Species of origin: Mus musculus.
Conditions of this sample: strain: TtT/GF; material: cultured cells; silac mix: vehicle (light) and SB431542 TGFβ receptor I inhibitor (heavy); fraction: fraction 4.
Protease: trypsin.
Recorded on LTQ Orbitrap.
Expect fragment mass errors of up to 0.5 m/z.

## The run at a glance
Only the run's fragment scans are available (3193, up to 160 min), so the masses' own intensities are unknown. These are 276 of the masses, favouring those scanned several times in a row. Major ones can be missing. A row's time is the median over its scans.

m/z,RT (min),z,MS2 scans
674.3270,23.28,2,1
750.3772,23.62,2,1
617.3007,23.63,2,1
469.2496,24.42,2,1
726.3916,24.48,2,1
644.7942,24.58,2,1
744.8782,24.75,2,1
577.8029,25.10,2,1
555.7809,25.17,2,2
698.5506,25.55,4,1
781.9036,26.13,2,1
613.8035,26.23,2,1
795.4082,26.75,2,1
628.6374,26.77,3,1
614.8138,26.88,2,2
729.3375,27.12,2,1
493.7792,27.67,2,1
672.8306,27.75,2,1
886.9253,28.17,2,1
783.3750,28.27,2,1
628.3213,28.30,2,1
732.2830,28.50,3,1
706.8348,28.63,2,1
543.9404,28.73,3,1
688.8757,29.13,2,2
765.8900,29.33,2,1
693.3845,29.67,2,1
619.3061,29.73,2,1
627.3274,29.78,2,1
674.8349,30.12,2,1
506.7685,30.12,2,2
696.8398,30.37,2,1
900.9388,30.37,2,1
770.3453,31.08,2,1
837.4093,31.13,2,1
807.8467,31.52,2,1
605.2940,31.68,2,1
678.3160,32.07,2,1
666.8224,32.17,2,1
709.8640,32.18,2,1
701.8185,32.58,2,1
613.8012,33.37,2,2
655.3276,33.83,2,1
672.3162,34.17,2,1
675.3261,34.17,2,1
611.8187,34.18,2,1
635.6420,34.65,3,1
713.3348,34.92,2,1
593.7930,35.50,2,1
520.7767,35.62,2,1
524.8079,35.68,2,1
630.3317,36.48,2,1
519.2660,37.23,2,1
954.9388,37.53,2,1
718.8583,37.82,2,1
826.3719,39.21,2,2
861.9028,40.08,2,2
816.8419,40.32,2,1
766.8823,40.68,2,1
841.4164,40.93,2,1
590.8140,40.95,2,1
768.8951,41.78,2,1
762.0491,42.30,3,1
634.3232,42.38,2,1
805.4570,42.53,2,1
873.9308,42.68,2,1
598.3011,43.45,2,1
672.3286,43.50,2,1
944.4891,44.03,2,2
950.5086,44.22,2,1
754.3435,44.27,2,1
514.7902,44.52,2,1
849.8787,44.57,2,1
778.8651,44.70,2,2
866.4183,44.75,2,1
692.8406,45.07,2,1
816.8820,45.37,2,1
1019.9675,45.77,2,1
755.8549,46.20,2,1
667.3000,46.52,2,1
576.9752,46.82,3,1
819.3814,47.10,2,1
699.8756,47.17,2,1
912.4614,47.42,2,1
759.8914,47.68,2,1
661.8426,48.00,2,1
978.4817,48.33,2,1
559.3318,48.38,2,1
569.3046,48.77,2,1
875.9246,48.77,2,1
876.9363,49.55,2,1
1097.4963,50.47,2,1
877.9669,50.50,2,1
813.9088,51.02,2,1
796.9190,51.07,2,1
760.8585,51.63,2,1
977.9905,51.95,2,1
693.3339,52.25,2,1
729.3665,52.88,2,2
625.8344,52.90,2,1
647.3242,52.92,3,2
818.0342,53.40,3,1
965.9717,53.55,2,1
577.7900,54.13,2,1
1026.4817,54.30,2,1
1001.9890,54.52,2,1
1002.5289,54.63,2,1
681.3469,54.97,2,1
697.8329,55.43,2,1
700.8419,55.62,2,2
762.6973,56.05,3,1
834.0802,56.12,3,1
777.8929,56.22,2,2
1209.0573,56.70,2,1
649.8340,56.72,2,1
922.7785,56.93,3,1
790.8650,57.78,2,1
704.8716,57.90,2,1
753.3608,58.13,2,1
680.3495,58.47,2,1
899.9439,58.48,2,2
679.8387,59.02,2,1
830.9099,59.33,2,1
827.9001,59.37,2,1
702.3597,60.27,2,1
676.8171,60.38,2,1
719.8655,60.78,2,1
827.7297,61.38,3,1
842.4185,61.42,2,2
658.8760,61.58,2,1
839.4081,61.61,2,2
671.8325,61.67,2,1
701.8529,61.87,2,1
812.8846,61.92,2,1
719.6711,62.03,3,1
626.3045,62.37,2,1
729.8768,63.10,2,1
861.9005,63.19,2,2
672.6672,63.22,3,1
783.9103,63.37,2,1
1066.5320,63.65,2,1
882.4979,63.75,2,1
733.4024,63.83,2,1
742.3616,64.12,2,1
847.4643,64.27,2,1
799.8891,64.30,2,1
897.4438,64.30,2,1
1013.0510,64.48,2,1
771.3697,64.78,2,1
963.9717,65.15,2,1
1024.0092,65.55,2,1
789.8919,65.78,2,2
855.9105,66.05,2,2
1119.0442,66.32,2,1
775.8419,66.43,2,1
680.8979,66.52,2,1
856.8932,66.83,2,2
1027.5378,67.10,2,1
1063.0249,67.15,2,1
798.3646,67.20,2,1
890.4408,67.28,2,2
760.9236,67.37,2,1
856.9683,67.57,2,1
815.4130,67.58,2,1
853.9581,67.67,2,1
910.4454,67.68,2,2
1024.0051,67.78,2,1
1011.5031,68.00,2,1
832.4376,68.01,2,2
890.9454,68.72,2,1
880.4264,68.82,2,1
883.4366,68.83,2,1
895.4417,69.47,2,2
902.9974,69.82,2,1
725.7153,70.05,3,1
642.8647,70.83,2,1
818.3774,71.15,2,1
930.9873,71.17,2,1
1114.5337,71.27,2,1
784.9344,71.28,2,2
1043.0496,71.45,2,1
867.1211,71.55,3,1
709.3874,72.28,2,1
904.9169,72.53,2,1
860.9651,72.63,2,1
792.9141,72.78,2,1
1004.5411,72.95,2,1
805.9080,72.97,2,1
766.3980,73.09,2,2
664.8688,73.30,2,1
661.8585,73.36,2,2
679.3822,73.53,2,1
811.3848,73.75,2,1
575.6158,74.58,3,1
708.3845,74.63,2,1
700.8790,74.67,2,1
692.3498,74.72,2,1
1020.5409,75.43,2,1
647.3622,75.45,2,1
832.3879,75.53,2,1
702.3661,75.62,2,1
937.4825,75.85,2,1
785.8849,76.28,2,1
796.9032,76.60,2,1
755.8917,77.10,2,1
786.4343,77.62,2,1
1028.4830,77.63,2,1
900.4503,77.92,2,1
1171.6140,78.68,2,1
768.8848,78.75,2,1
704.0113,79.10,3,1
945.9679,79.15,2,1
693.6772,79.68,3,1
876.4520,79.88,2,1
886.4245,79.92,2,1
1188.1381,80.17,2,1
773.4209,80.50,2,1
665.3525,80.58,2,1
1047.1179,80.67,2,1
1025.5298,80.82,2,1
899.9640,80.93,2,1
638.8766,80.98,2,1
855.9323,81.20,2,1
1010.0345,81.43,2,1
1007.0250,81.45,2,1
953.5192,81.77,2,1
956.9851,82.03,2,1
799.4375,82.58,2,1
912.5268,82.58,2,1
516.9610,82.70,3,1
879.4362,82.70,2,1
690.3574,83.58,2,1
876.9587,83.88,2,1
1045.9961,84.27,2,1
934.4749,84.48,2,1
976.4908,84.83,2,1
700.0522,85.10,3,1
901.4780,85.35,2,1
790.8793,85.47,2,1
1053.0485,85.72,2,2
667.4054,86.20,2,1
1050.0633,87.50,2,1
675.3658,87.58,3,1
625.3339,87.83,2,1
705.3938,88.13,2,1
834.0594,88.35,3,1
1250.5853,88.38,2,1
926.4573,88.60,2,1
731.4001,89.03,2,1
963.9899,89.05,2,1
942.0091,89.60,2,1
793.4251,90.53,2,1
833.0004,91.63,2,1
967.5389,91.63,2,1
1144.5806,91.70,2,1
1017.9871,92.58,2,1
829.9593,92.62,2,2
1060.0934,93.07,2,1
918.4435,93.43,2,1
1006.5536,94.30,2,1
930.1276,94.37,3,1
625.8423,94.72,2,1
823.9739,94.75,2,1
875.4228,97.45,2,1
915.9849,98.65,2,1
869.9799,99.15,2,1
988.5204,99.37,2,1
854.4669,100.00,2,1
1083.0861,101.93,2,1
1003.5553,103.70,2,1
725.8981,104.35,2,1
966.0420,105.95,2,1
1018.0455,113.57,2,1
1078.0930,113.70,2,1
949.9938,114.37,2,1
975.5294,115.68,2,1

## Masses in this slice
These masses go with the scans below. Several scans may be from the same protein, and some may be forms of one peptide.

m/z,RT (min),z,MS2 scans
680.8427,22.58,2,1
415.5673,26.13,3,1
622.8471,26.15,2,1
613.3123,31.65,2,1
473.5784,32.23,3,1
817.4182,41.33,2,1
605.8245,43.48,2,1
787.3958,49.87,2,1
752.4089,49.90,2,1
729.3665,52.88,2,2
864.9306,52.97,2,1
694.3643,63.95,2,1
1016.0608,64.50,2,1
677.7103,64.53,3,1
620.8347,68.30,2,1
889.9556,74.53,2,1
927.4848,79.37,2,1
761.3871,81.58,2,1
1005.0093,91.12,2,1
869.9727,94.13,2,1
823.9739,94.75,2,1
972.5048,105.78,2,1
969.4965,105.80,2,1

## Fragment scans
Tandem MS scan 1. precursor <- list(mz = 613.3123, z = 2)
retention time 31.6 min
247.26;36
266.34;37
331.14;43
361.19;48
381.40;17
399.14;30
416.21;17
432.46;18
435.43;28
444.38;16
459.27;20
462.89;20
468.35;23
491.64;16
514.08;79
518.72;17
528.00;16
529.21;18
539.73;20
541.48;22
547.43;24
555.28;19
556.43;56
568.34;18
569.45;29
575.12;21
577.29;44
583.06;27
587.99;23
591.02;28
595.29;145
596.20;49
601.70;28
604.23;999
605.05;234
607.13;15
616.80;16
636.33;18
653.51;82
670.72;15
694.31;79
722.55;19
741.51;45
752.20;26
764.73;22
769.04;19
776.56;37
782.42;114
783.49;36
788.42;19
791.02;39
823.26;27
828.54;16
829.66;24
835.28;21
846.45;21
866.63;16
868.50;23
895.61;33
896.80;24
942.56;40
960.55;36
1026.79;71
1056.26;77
Candidates:
- QAMLENASDIK[Label:13C(6)] (99%)
Protein: ATP-binding cassette sub-family F member 1 (Abcf1, Q6P542)
Explained peaks: 266.34 y2 | 331.14 b3 | 381.40 y3 | 468.35 y4 | 556.43 b5-NH3 | 604.23 precursor-H2O^2+ | 653.51 y6 | 741.51 b7-NH3 | 782.42 y7 | 783.49 y7 isotope | 895.61 y8 | 896.80 y8 isotope | 942.56 b9-H2O | 960.55 b9

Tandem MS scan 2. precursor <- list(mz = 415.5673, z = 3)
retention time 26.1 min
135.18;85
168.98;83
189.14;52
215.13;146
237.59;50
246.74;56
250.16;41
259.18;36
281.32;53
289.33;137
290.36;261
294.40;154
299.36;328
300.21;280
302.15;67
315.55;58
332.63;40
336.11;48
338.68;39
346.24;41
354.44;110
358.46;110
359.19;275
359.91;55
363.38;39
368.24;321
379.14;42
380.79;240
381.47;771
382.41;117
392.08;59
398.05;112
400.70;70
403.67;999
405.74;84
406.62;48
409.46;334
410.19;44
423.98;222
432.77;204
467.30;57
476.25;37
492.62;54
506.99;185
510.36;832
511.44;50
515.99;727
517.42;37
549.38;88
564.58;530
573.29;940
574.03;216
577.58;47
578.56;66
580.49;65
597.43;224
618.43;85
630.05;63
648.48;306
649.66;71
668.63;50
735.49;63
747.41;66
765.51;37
Candidates:
- VDK[Label:13C(6)]LDASESLR[Label:13C(6)] (99%)
Protein: Clathrin heavy chain 1 (Cltc, Q68FD5)
Explained peaks: 215.13 b2 | 289.33 b5^2+ | 290.36 y5-H2O^2+ | 294.40 y2 | 299.36 y5^2+ | 363.38 y3-H2O | 368.24 b7^2+ | 381.47 y3 | 382.41 y3 isotope | 423.98 b8-H2O^2+ | 432.77 b8^2+ | 506.99 y9-H2O^2+ | 510.36 y4 | 511.44 y4 isotope | 515.99 y9^2+ | 573.29 y10^2+ | 577.58 b5 | 597.43 y5 | 648.48 b6 | 649.66 b6 isotope | 668.63 y6 | 735.49 b7

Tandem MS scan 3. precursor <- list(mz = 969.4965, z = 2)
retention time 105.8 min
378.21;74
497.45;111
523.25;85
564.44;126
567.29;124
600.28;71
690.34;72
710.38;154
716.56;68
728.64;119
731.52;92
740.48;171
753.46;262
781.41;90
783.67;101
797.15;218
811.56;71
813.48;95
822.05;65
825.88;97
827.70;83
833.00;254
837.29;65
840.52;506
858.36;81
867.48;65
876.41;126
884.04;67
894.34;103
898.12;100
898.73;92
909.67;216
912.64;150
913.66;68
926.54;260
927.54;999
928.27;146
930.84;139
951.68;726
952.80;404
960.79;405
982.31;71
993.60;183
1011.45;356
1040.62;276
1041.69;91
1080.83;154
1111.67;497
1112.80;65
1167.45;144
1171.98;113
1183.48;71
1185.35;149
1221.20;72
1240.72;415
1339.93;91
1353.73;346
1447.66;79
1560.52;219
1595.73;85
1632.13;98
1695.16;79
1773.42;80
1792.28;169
Candidates:
- VSSPTLLEALSSDFLAC[Carbamidomethyl]K (99%)
Protein: E3 ubiquitin-protein ligase TRIM56 (Trim56, Q80VI1)
Explained peaks: 378.21 y3 | 567.29 b6-H2O | 753.46 y6 | 827.70 b8 | 833.00 y15^2+ | 840.52 y7 | 867.48 y16-H2O^2+ | 898.73 b9 | 927.54 y8 | 960.79 precursor-H2O^2+ | 993.60 b10-H2O | 1040.62 y9 | 1041.69 y9 isotope | 1111.67 y10 | 1112.80 y10 isotope | 1240.72 y11 | 1353.73 y12

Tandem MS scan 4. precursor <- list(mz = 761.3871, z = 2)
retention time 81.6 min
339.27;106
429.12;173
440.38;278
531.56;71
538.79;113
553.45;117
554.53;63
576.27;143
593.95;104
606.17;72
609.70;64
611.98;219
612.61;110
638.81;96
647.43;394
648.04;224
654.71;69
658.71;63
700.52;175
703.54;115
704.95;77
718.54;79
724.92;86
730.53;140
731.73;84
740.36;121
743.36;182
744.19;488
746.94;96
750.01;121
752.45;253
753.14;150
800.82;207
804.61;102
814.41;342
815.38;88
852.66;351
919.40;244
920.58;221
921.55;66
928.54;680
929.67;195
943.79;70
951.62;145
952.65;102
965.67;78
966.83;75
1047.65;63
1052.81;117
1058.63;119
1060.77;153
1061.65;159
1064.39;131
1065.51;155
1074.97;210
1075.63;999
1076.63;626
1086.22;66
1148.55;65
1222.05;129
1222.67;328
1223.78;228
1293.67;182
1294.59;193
Candidates:
- EVAFFNNFLTDAK[Label:13C(6)] (99%)
Protein: Serrate RNA effector molecule homolog (Srrt, Q99MR6)
Explained peaks: 339.27 y3 | 440.38 y4 | 553.45 y5 | 576.27 b5-H2O | 611.98 y10^2+ | 647.43 y11^2+ | 700.52 y6 | 752.45 precursor-H2O^2+ | 814.41 y7 | 815.38 y7 isotope | 928.54 y8 | 929.67 y8 isotope | 1065.51 b9-NH3 | 1075.63 y9 | 1076.63 y9 isotope | 1222.67 y10 | 1223.78 y10 isotope | 1293.67 y11

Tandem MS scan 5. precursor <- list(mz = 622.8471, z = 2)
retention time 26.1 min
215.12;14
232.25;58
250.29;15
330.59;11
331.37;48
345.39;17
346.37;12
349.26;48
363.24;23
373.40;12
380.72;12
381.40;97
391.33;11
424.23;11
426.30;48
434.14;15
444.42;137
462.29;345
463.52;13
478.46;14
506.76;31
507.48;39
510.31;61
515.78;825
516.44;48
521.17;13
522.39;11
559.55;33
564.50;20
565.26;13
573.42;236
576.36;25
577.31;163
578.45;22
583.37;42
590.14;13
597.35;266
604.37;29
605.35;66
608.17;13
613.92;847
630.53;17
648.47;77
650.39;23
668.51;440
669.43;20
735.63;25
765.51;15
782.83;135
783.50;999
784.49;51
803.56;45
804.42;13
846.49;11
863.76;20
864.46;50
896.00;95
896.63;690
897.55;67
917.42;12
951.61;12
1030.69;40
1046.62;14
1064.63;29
Same neutral mass as scan 2, at another charge and at about the same time. Recurring here: that scan's b5, b6, y3, y4, y5, y6, y9^2+ and y10^2+.
Candidates:
- VDK[Label:13C(6)]LDASESLR[Label:13C(6)] (99%)
Protein: Clathrin heavy chain 1 (Cltc, Q68FD5)
Explained peaks: 331.37 b3-H2O | 349.26 b3 | 363.24 y3-H2O | 381.40 y3 | 444.42 b4-H2O | 462.29 b4 | 510.31 y4 | 515.78 y9^2+ | 573.42 y10^2+ | 577.31 b5 | 578.45 b5 isotope | 597.35 y5 | 613.92 precursor-H2O^2+ | 648.47 b6 | 650.39 y6-H2O | 668.51 y6 | 669.43 y6 isotope | 783.50 y7 | 784.49 y7 isotope | 864.46 b8 | 896.63 y8 | 897.55 y8 isotope | 1030.69 y9 | 1064.63 b10

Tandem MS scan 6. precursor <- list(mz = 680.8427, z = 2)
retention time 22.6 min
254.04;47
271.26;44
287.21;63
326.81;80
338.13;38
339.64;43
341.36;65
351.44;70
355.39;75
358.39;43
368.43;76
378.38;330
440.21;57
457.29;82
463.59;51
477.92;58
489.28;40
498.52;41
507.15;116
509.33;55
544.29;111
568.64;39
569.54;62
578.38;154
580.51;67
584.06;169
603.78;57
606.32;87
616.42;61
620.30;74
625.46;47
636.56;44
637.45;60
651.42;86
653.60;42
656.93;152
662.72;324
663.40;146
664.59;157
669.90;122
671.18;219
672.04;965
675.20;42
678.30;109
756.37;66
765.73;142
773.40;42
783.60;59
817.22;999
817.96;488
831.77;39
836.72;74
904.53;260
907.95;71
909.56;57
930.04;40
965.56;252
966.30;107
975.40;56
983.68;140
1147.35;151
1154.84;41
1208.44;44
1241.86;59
Candidates:
- VNGDASPAAAEPGAK[Label:13C(6)] (99%)
Protein: Myristoylated alanine-rich C-kinase substrate (Marcks, P26645)
Explained peaks: 254.04 b3-NH3 | 271.26 b3 | 378.38 y4 | 440.21 b5-NH3 | 457.29 b5 | 489.28 y5-H2O | 507.15 y5 | 544.29 b6 | 578.38 y6 | 672.04 precursor-H2O^2+ | 783.60 b9 | 817.22 y9 | 904.53 y10 | 965.56 b11-H2O | 983.68 b11 | 1147.35 y13 | 1208.44 b14

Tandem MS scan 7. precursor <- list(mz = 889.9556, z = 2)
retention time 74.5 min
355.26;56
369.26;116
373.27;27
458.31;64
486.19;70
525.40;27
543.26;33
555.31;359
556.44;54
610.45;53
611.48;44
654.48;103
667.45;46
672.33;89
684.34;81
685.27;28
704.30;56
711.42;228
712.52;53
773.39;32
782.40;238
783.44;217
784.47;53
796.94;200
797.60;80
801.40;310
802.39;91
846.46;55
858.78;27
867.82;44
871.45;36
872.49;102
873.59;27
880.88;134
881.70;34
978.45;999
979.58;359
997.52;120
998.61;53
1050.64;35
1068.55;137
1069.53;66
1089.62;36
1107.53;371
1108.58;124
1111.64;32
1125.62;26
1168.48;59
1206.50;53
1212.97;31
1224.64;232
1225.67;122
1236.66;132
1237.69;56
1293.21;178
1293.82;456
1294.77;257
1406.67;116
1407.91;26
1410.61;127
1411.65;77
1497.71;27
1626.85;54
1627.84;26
Candidates:
- VSWLGEEPVAGVWSEK[Label:13C(6)] (99%)
Protein: Glutamate-rich WD repeat-containing protein 1 (Grwd1, Q810D6)
Explained peaks: 355.26 b3-H2O | 369.26 y3 | 373.27 b3 | 458.31 a4 | 486.19 b4 | 525.40 b5-H2O | 543.26 b5 | 555.31 y4 | 556.44 y4 isotope | 654.48 y5 or b6-H2O | 672.33 b6 | 711.42 y6 | 712.52 y6 isotope | 773.39 a7 | 782.40 y7 | 796.94 y14^2+ | 801.40 b7 | 802.39 b7 isotope | 880.88 precursor-H2O^2+ | 978.45 y9 | 979.58 y9 isotope | 997.52 b9 | 998.61 b9 isotope | 1050.64 b10-H2O | 1068.55 b10 | 1069.53 b10 isotope | 1089.62 y10-H2O | 1107.53 y10 | 1108.58 y10 isotope | 1125.62 b11 | 1224.64 b12 | 1225.67 b12 isotope | 1236.66 y11 | 1237.69 y11 isotope | 1293.82 y12 | 1294.77 y12 isotope | 1406.67 y13 | 1410.61 b13 | 1411.65 b13 isotope | 1497.71 b14 | 1626.85 b15 | 1627.84 b15 isotope

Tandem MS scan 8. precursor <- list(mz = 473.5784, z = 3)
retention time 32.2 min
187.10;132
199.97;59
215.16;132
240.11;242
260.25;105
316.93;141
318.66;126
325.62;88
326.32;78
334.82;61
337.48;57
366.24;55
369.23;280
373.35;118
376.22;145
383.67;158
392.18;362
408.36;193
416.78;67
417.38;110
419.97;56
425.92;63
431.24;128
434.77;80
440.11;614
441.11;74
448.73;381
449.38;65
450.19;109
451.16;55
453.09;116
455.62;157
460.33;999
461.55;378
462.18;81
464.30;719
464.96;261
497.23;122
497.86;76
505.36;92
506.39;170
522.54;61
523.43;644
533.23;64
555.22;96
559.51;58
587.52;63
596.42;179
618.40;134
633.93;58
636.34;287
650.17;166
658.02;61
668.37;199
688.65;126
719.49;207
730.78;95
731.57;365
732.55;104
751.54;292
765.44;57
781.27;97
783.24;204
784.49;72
Candidates:
- NIHDTSDLDAIAK[Label:13C(6)] (99%)
Protein: Constitutive coactivator of PPAR-gamma-like protein 1 (FAM120A, Q6A0A9)
Explained peaks: 334.82 b6^2+ | 376.22 y7^2+ | 392.18 b7^2+ | 408.36 y4 | 419.97 y8^2+ | 448.73 b8^2+ | 497.23 b9-H2O^2+ | 505.36 y5-H2O | 506.39 b9^2+ or y5-NH3 | 523.43 y5 | 596.42 y11^2+ | 633.93 b12^2+ | 668.37 b6 | 751.54 y7 | 765.44 b7-H2O

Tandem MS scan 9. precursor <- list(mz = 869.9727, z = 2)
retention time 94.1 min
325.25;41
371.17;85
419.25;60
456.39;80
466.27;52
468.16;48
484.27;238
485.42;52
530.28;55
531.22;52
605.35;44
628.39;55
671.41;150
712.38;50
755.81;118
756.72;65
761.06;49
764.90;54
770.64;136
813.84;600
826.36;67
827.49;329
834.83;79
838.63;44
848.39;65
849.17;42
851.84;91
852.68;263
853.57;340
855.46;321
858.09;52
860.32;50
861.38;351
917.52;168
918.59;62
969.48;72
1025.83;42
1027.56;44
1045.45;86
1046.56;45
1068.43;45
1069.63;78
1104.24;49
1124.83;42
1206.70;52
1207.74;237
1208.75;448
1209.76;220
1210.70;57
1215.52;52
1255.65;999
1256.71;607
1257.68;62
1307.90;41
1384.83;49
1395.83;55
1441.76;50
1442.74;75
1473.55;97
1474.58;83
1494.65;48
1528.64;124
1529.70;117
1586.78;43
Candidates:
- LPSGEPLQFVFEEIK[Label:13C(6)] (99%)
Protein: Selenoprotein N (Selenon, D3Z2R5)
Explained peaks: 456.39 a5 | 466.27 b5-H2O | 484.27 b5 | 485.42 b5 isotope | 628.39 y10^2+ | 671.41 y5 | 755.81 y13-H2O^2+ | 764.90 y13^2+ | 770.64 y6 | 813.84 y14^2+ | 861.38 precursor-H2O^2+ | 917.52 y7 | 918.59 y7 isotope | 969.48 b9 | 1027.56 y8-H2O | 1045.45 y8 | 1046.56 y8 isotope | 1068.43 b10 | 1215.52 b11 | 1255.65 y10 | 1256.71 y10 isotope | 1384.83 y11 | 1441.76 y12 | 1473.55 b13 | 1474.58 b13 isotope | 1528.64 y13 | 1529.70 y13 isotope | 1586.78 b14

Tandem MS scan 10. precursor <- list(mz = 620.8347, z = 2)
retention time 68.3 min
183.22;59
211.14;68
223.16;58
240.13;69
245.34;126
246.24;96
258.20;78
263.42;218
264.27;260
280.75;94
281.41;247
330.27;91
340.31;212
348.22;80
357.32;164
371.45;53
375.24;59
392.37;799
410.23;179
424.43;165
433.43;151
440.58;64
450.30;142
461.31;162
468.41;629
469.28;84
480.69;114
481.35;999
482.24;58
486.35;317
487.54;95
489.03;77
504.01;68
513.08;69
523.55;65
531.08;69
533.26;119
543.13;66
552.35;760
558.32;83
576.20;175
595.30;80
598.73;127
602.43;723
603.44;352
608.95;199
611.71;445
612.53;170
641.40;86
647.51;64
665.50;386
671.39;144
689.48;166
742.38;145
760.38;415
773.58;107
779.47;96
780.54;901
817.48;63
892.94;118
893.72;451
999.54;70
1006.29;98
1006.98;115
Candidates:
- FSLIDLAGNER[Label:13C(6)] (99%)
Protein: Kinesin-like protein KIF2A (Kif2a, P28740)
Explained peaks: 330.27 b3-H2O | 348.22 b3 | 424.43 y3 | 433.43 a4 | 461.31 b4 | 481.35 y4 | 482.24 y4 isotope | 504.01 y9^2+ | 552.35 y5 | 558.32 b5-H2O | 576.20 b5 | 611.71 precursor-H2O^2+ | 647.51 y6-H2O | 665.50 y6 | 671.39 b6-H2O | 689.48 b6 | 742.38 b7-H2O | 760.38 b7 | 780.54 y7 | 817.48 b8 | 893.72 y8

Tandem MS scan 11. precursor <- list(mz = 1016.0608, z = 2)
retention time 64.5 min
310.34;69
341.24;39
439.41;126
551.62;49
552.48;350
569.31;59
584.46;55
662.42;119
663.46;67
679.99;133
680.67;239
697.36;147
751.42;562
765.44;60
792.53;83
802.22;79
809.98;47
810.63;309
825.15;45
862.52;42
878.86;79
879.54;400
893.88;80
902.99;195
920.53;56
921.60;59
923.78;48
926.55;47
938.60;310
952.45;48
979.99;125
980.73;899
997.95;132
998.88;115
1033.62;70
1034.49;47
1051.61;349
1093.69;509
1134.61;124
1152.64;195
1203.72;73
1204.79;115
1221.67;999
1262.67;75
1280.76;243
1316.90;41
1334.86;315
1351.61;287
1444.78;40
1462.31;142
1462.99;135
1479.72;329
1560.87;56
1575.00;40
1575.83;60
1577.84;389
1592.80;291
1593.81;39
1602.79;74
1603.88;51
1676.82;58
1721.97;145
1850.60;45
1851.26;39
Candidates:
- IIGAVDQIQLTQAQLEER[Label:13C(6)] (99%)
Protein: Caveolae-associated protein 1 (Cavin1, O54724)
Explained peaks: 310.34 y2 | 439.41 y3 | 552.48 y4 | 569.31 b6 | 662.42 y5-H2O | 680.67 y5 or b7-NH3 | 697.36 b7 | 751.42 y6 | 792.53 b8-H2O | 810.63 b8 | 862.52 y7-NH3 | 879.54 y7 | 902.99 y16^2+ | 920.53 b9-H2O | 921.60 b9-NH3 | 938.60 b9 | 980.73 y8 | 1033.62 b10-H2O | 1051.61 b10 | 1093.69 y9 | 1134.61 b11-H2O | 1152.64 b11 | 1203.72 y10-H2O | 1204.79 y10-NH3 | 1221.67 y10 | 1262.67 b12-H2O | 1280.76 b12 | 1316.90 y11-H2O | 1334.86 y11 | 1351.61 b13 | 1444.78 y12-H2O | 1462.99 y12 | 1479.72 b14 | 1560.87 y13-NH3 | 1575.00 b15-H2O | 1575.83 b15-NH3 | 1577.84 y13 | 1592.80 b15 | 1593.81 b15 isotope | 1676.82 y14 | 1721.97 b16 | 1851.26 b17

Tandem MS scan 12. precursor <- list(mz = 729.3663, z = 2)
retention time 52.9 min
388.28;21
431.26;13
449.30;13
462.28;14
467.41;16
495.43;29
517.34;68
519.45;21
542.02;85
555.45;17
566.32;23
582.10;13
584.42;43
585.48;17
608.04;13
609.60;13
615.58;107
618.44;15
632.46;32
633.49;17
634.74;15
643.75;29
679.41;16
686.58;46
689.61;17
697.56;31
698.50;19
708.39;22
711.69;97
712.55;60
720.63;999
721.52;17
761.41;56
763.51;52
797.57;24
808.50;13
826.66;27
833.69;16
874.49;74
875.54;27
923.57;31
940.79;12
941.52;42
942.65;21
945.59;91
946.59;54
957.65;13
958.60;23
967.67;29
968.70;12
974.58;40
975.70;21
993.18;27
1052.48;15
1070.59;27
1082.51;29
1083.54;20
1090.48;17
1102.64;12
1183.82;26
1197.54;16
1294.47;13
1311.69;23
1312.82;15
Candidates:
- EVFHALEDELQK (99%)
Protein: Dystonin (Dst, Q91ZU6)
Explained peaks: 388.28 y3 | 495.43 b4-H2O | 517.34 y4 | 542.02 y9^2+ | 566.32 b5-H2O | 584.42 b5 | 585.48 b5 isotope | 615.58 y10^2+ | 632.46 y5 | 633.49 y5 isotope | 697.56 b6 | 720.63 precursor-H2O^2+ | 761.41 y6 | 874.49 y7 | 875.54 y7 isotope | 923.57 b8-H2O | 941.52 b8 | 942.65 b8 isotope | 945.59 y8 | 946.59 y8 isotope | 1070.59 b9

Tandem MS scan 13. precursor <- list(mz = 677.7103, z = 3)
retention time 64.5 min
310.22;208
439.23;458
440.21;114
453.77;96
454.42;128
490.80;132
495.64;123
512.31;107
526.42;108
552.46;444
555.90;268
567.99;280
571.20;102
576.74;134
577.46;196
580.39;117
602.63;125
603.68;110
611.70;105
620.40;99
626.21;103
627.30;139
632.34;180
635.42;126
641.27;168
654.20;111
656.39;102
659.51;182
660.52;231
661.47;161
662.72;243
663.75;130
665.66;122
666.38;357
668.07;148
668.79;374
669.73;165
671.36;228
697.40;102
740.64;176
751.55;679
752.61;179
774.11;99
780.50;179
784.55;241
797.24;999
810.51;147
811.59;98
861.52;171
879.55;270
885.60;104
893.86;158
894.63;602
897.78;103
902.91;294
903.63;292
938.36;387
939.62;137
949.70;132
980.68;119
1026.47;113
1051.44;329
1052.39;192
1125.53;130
The same neutral mass as scan 11, in a different charge state and at about the same time. Recurring here: scan 11's b10, y2, y3, y4, y6, y7, y8 and y16^2+.
Candidates:
- IIGAVDQIQLTQAQLEER[Label:13C(6)] (99%)
Protein: Caveolae-associated protein 1 (Cavin1, O54724)
Explained peaks: 310.22 y2 | 439.23 y3 | 440.21 y3 isotope | 454.42 b5 | 526.42 b10^2+ | 552.46 y4 | 611.70 y10^2+ | 668.07 y11^2+ | 697.40 b7 | 740.64 b14^2+ | 751.55 y6 | 752.61 y6 isotope | 797.24 b15^2+ | 810.51 b8 | 811.59 b8 isotope | 861.52 b16^2+ or y7-H2O | 879.55 y7 | 902.91 y16^2+ | 938.36 b9 | 980.68 y8 | 1051.44 b10 | 1052.39 b10 isotope

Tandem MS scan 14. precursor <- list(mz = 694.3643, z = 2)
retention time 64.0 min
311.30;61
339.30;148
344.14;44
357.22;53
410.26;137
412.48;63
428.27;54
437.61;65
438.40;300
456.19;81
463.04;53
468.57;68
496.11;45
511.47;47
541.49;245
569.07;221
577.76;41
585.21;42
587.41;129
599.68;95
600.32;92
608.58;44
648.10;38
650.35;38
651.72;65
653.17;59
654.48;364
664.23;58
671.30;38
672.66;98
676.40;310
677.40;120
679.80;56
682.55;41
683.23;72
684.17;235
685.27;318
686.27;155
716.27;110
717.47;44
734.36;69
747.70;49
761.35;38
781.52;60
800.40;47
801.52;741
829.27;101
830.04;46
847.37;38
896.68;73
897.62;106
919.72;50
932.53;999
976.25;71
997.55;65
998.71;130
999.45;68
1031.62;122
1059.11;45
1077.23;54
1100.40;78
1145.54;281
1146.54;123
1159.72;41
Candidates:
- ELNVMFIETSAK[Label:13C(6)] (99%)
Protein: Ras-related protein Rab-6A (Rab6a, P35279)
Explained peaks: 311.30 y3 | 339.30 b3-H2O | 357.22 b3 | 428.27 a4 | 438.40 b4-H2O | 456.19 b4 | 541.49 y5 | 587.41 b5 | 654.48 y6 | 685.27 precursor-H2O^2+ | 734.36 b6 | 801.52 y7 | 847.37 b7 | 932.53 y8 | 1031.62 y9 | 1145.54 y10 | 1146.54 y10 isotope

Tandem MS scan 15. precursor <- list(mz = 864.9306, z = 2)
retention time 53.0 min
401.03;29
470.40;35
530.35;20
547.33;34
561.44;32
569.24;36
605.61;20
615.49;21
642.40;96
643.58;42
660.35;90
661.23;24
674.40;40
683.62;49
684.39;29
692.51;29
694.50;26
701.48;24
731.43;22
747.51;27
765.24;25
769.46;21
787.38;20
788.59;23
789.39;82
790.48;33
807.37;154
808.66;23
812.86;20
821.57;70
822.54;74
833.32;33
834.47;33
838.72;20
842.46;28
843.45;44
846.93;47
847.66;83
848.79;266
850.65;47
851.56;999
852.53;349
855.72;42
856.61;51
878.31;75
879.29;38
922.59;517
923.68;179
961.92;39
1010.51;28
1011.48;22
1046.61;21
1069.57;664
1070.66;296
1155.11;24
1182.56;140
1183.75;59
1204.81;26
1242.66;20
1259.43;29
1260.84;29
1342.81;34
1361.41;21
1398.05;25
Candidates:
- LGESC[Carbamidomethyl]IFAPANVTSEK[Label:13C(6)] (99%)
Protein: 3-hydroxyacyl-CoA dehydrogenase type-2 (Hsd17b10, O08756)
Explained peaks: 470.40 y4 | 547.33 b5 | 569.24 y5 | 642.40 b6-H2O | 643.58 b6-H2O isotope | 660.35 b6 | 661.23 b6 isotope | 789.39 b7-H2O | 790.48 b7-H2O isotope | 807.37 b7 | 834.47 y8-NH3 | 851.56 y8 | 852.53 y8 isotope | 878.31 b8 | 879.29 b8 isotope | 922.59 y9 | 923.68 y9 isotope | 1046.61 b10 | 1069.57 y10 | 1070.66 y10 isotope | 1182.56 y11 | 1183.75 y11 isotope | 1242.66 b12-NH3

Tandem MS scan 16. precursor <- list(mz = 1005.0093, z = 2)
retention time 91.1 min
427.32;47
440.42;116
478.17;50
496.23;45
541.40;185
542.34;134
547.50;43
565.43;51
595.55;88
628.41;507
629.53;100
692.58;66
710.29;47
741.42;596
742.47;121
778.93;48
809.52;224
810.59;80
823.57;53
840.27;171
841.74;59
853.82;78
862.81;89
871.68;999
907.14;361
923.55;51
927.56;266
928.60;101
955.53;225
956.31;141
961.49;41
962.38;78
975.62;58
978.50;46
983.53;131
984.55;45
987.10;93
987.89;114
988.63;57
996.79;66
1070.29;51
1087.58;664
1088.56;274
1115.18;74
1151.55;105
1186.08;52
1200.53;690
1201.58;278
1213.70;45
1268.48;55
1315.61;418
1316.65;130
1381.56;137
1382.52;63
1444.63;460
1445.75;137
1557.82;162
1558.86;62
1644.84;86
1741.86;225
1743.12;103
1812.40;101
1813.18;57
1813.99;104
Candidates:
- VPAPSIEDIC[Carbamidomethyl]SVLSTVC[Carbamidomethyl]R[Label:13C(6)] (99%)
Protein: Replication factor C subunit 3 (Rfc3, Q8R323)
Explained peaks: 440.42 y3 | 541.40 y4 | 547.50 b6-H2O | 565.43 b6 | 628.41 y5 | 629.53 y5 isotope | 741.42 y6 | 742.47 y6 isotope | 809.52 b8 | 810.59 b8 isotope | 840.27 y7 | 871.68 y15^2+ | 907.14 y16^2+ | 927.56 y8 | 928.60 y8 isotope | 955.53 y17^2+ | 1087.58 y9 | 1088.56 y9 isotope | 1151.55 b11-H2O | 1200.53 y10 | 1201.58 y10 isotope | 1268.48 b12 | 1315.61 y11 | 1316.65 y11 isotope | 1381.56 b13 | 1382.52 b13 isotope | 1444.63 y12 | 1445.75 y12 isotope | 1557.82 y13 | 1558.86 y13 isotope | 1644.84 y14 | 1741.86 y15

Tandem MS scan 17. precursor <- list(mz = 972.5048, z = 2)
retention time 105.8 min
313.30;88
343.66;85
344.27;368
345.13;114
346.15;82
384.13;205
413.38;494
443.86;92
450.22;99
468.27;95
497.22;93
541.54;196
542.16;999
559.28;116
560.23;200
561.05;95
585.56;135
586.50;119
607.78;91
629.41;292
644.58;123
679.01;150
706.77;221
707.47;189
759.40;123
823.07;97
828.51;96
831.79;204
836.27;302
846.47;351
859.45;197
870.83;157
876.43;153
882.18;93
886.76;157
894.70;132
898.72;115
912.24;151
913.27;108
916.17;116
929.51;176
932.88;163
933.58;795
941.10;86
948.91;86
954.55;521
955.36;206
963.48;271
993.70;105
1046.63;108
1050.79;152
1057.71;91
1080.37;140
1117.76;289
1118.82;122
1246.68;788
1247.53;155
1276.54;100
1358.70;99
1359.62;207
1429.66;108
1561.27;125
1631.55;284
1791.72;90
Compared with scan 3, the neutral mass is about 6.02 Da heavier. Shared peaks include scan 3's b9. Moved by the same mass: that scan's y3 to 384.13, y6 to 759.40, y7 to 846.47, y8 to 933.58, y9 to 1046.63.
Candidates:
- VSSPTLLEALSSDFLAC[Carbamidomethyl]K[Label:13C(6)] (99%)
Protein: E3 ubiquitin-protein ligase TRIM56 (Trim56, Q80VI1)
Explained peaks: 313.30 y2 | 384.13 y3 | 497.22 y4 | 559.28 y10^2+ | 585.56 b6 | 644.58 y5 | 759.40 y6 | 828.51 y7-H2O | 836.27 y15^2+ | 846.47 y7 | 898.72 b9 | 933.58 y8 | 963.48 precursor-H2O^2+ | 993.70 b10-H2O | 1046.63 y9 | 1117.76 y10 | 1118.82 y10 isotope | 1246.68 y11 | 1247.53 y11 isotope | 1359.62 y12 | 1429.66 b14-H2O

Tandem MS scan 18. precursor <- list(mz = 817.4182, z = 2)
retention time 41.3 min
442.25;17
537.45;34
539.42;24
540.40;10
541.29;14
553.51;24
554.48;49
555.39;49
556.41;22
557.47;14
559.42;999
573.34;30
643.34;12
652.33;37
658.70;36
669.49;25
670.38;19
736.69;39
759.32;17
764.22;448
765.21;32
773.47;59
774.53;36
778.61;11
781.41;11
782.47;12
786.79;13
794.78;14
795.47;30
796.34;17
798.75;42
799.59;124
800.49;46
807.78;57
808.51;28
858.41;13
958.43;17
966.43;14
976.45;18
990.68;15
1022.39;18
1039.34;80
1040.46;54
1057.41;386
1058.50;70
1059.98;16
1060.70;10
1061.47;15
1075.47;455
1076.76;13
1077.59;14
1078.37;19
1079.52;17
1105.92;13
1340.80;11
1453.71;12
Candidates:
- TLNEADC[Carbamidomethyl]ATVPPAIR[Label:13C(6)] (98%)
Protein: Succinate dehydrogenase [ubiquinone] flavoprotein subunit, mitochondrial (Sdha, Q8K2B3)
Explained peaks: 553.51 y10^2+ | 559.42 y5 | 658.70 y6 | 808.51 precursor-H2O^2+ | 1057.41 b10-H2O | 1075.47 b10

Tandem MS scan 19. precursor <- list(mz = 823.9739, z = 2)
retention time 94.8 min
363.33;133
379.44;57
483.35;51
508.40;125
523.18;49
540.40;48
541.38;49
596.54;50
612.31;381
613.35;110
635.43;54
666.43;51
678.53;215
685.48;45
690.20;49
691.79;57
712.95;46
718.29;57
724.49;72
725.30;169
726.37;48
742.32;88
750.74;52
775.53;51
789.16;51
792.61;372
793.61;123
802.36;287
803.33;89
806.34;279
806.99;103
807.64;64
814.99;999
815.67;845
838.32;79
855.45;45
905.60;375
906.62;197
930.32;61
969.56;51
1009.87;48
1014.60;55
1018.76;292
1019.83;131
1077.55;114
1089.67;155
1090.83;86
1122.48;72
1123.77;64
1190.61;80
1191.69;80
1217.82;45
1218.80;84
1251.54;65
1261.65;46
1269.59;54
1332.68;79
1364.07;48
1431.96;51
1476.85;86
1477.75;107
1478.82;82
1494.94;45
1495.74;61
Candidates:
- QSVDQALLNGLELLK[Label:13C(6)] (99%)
Protein: Dystonin (Dst, Q91ZU6)
Explained peaks: 379.44 y3 | 508.40 y4 | 540.40 b5-H2O | 541.38 b5-NH3 | 612.31 b6-NH3 | 613.35 b6-NH3 isotope | 678.53 y6 | 724.49 b7-H2O | 742.32 b7 | 775.53 y7-NH3 | 792.61 y7 | 793.61 y7 isotope | 814.99 precursor-H2O^2+ | 855.45 b8 | 905.60 y8 | 906.62 y8 isotope | 969.56 b9 | 1018.76 y9 | 1019.83 y9 isotope | 1089.67 y10 | 1090.83 y10 isotope | 1217.82 y11 | 1431.96 y13 | 1476.85 b14-H2O | 1477.75 b14-NH3 | 1478.82 b14-NH3 isotope | 1494.94 b14

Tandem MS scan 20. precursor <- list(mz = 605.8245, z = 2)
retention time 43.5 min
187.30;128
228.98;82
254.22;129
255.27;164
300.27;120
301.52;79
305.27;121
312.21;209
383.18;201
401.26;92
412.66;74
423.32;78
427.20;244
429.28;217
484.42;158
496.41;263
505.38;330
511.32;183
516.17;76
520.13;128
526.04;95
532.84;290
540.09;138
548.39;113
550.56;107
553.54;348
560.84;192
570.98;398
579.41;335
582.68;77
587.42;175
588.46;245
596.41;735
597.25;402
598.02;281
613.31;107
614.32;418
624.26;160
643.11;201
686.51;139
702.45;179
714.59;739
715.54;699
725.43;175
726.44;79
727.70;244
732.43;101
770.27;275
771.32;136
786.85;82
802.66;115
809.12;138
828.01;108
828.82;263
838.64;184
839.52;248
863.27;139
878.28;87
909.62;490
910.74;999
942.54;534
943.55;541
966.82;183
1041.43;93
Candidates:
- APVDITGQFEK[Label:13C(6)] (98%)
Protein: Cysteine--tRNA ligase, cytoplasmic (Cars1, Q9ER72)
Explained peaks: 383.18 b4 | 429.28 y3 | 496.41 b5 | 579.41 b6-H2O | 614.32 y5 | 943.55 y8

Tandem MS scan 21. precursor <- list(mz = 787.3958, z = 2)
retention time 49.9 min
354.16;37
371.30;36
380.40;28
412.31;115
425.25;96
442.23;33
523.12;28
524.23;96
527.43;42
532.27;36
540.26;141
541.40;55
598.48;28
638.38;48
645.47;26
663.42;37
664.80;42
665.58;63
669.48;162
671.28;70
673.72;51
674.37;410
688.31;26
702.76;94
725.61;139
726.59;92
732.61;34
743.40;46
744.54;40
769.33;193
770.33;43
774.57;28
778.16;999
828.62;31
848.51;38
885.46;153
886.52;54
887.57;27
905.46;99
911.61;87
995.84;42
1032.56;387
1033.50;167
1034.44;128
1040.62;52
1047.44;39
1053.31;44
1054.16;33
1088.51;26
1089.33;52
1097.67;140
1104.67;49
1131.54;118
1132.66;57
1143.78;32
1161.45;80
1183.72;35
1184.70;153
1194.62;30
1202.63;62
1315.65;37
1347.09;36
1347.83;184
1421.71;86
Candidates:
- IIYSGEELEC[Carbamidomethyl]NLK[Label:13C(6)] (99%)
Protein: Fibronectin type III domain-containing protein 3B (Fndc3b, Q6NWW9)
Explained peaks: 380.40 y3 | 540.26 y4 | 541.40 y4 isotope | 645.47 b6-H2O | 663.42 b6 | 669.48 y5 | 674.37 y11^2+ | 774.57 b7-H2O | 778.16 precursor-H2O^2+ | 905.46 b8 | 911.61 y7 | 1040.62 y8 | 1097.67 y9 | 1184.70 y10 | 1194.62 b10 | 1347.83 y11 | 1421.71 b12

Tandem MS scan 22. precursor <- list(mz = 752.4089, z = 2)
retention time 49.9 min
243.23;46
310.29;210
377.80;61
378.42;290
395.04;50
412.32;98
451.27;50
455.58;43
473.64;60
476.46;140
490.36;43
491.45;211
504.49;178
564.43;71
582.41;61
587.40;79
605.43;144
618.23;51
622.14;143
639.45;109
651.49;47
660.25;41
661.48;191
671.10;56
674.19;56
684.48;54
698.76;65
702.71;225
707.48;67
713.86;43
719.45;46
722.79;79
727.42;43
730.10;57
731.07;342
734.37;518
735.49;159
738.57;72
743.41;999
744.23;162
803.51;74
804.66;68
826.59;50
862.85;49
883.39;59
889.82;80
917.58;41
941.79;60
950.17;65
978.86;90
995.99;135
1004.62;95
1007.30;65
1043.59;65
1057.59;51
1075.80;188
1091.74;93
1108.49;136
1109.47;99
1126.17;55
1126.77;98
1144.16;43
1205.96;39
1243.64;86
Candidates:
- QNSVADEVGLLPQK[Label:13C(6)] (99%)
Protein: SUN domain-containing protein 2 (Sun2, Q8BJS4)
Explained peaks: 243.23 b2 | 378.42 y3 | 412.32 b4-NH3 | 491.45 y4 | 661.48 y6 | 727.42 b7-NH3 | 743.41 precursor-H2O^2+ | 826.59 b8-NH3 | 883.39 b9-NH3 | 889.82 y8 | 1004.62 y9 | 1057.59 y10-H2O | 1075.80 y10 | 1108.49 b11-H2O | 1109.47 b11-H2O isotope | 1126.77 b11

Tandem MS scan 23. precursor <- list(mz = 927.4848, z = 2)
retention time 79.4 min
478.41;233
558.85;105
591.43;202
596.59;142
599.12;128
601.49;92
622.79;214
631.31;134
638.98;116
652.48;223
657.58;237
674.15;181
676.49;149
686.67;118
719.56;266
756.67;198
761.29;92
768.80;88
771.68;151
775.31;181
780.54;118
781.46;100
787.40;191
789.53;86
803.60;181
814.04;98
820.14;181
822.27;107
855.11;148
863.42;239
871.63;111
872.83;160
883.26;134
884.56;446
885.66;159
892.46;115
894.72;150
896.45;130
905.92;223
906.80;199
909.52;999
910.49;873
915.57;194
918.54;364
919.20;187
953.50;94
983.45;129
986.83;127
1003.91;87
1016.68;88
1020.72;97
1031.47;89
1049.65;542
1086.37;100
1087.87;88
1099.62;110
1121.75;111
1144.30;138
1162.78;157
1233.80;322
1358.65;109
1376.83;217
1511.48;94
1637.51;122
Candidates:
- EQFSEALQTTQIFLAK (99%)
Protein: Dystonin (Dst, Q91ZU6)
Explained peaks: 478.41 y4 | 591.43 y5 | 719.56 y6 | 787.40 b7-H2O | 915.57 b8-H2O | 918.54 precursor-H2O^2+ | 1049.65 y9 | 1162.78 y10 | 1233.80 y11 | 1358.65 b12-H2O | 1376.83 b12

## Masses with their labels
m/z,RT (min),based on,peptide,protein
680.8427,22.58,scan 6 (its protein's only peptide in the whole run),VNGDASPAAAEPGAK[Label:13C(6)],Marcks (rests on one peptide)
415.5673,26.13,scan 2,VDK[Label:13C(6)]LDASESLR[Label:13C(6)],Cltc
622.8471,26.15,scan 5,VDK[Label:13C(6)]LDASESLR[Label:13C(6)],Cltc
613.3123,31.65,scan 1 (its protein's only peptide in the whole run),QAMLENASDIK[Label:13C(6)],Abcf1 (rests on one peptide)
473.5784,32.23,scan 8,NIHDTSDLDAIAK[Label:13C(6)],FAM120A
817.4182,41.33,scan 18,TLNEADC[Carbamidomethyl]ATVPPAIR[Label:13C(6)],Sdha
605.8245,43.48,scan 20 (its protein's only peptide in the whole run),APVDITGQFEK[Label:13C(6)],Cars1 (rests on one peptide)
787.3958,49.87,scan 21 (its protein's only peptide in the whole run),IIYSGEELEC[Carbamidomethyl]NLK[Label:13C(6)],Fndc3b (rests on one peptide)
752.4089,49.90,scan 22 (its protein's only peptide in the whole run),QNSVADEVGLLPQK[Label:13C(6)],Sun2 (rests on one peptide)
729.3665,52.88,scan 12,EVFHALEDELQK,Dst
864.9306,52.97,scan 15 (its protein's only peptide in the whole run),LGESC[Carbamidomethyl]IFAPANVTSEK[Label:13C(6)],Hsd17b10 (rests on one peptide)
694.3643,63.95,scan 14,ELNVMFIETSAK[Label:13C(6)],Rab6a
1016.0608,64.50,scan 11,IIGAVDQIQLTQAQLEER[Label:13C(6)],Cavin1
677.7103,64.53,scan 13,IIGAVDQIQLTQAQLEER[Label:13C(6)],Cavin1
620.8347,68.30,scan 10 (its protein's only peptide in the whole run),FSLIDLAGNER[Label:13C(6)],Kif2a (rests on one peptide)
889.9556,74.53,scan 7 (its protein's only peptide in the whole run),VSWLGEEPVAGVWSEK[Label:13C(6)],Grwd1 (rests on one peptide)
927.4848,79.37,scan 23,EQFSEALQTTQIFLAK,Dst
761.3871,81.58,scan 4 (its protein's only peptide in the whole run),EVAFFNNFLTDAK[Label:13C(6)],Srrt (rests on one peptide)
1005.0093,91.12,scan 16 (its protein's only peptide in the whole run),VPAPSIEDIC[Carbamidomethyl]SVLSTVC[Carbamidomethyl]R[Label:13C(6)],Rfc3 (rests on one peptide)
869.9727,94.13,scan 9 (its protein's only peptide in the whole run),LPSGEPLQFVFEEIK[Label:13C(6)],Selenon (rests on one peptide)
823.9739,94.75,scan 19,QSVDQALLNGLELLK[Label:13C(6)],Dst
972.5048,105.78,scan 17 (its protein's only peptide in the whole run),VSSPTLLEALSSDFLAC[Carbamidomethyl]K[Label:13C(6)],Trim56 (rests on one peptide)
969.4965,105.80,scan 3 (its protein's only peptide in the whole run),VSSPTLLEALSSDFLAC[Carbamidomethyl]K,Trim56 (rests on one peptide)

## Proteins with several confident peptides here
- Scans 12, 19 and 23: 3 peptides of Dystonin (Dst, Q91ZU6). These scans cover residues 1226-1237, 1485-1500 and 5487-5501 of its 7393 residues.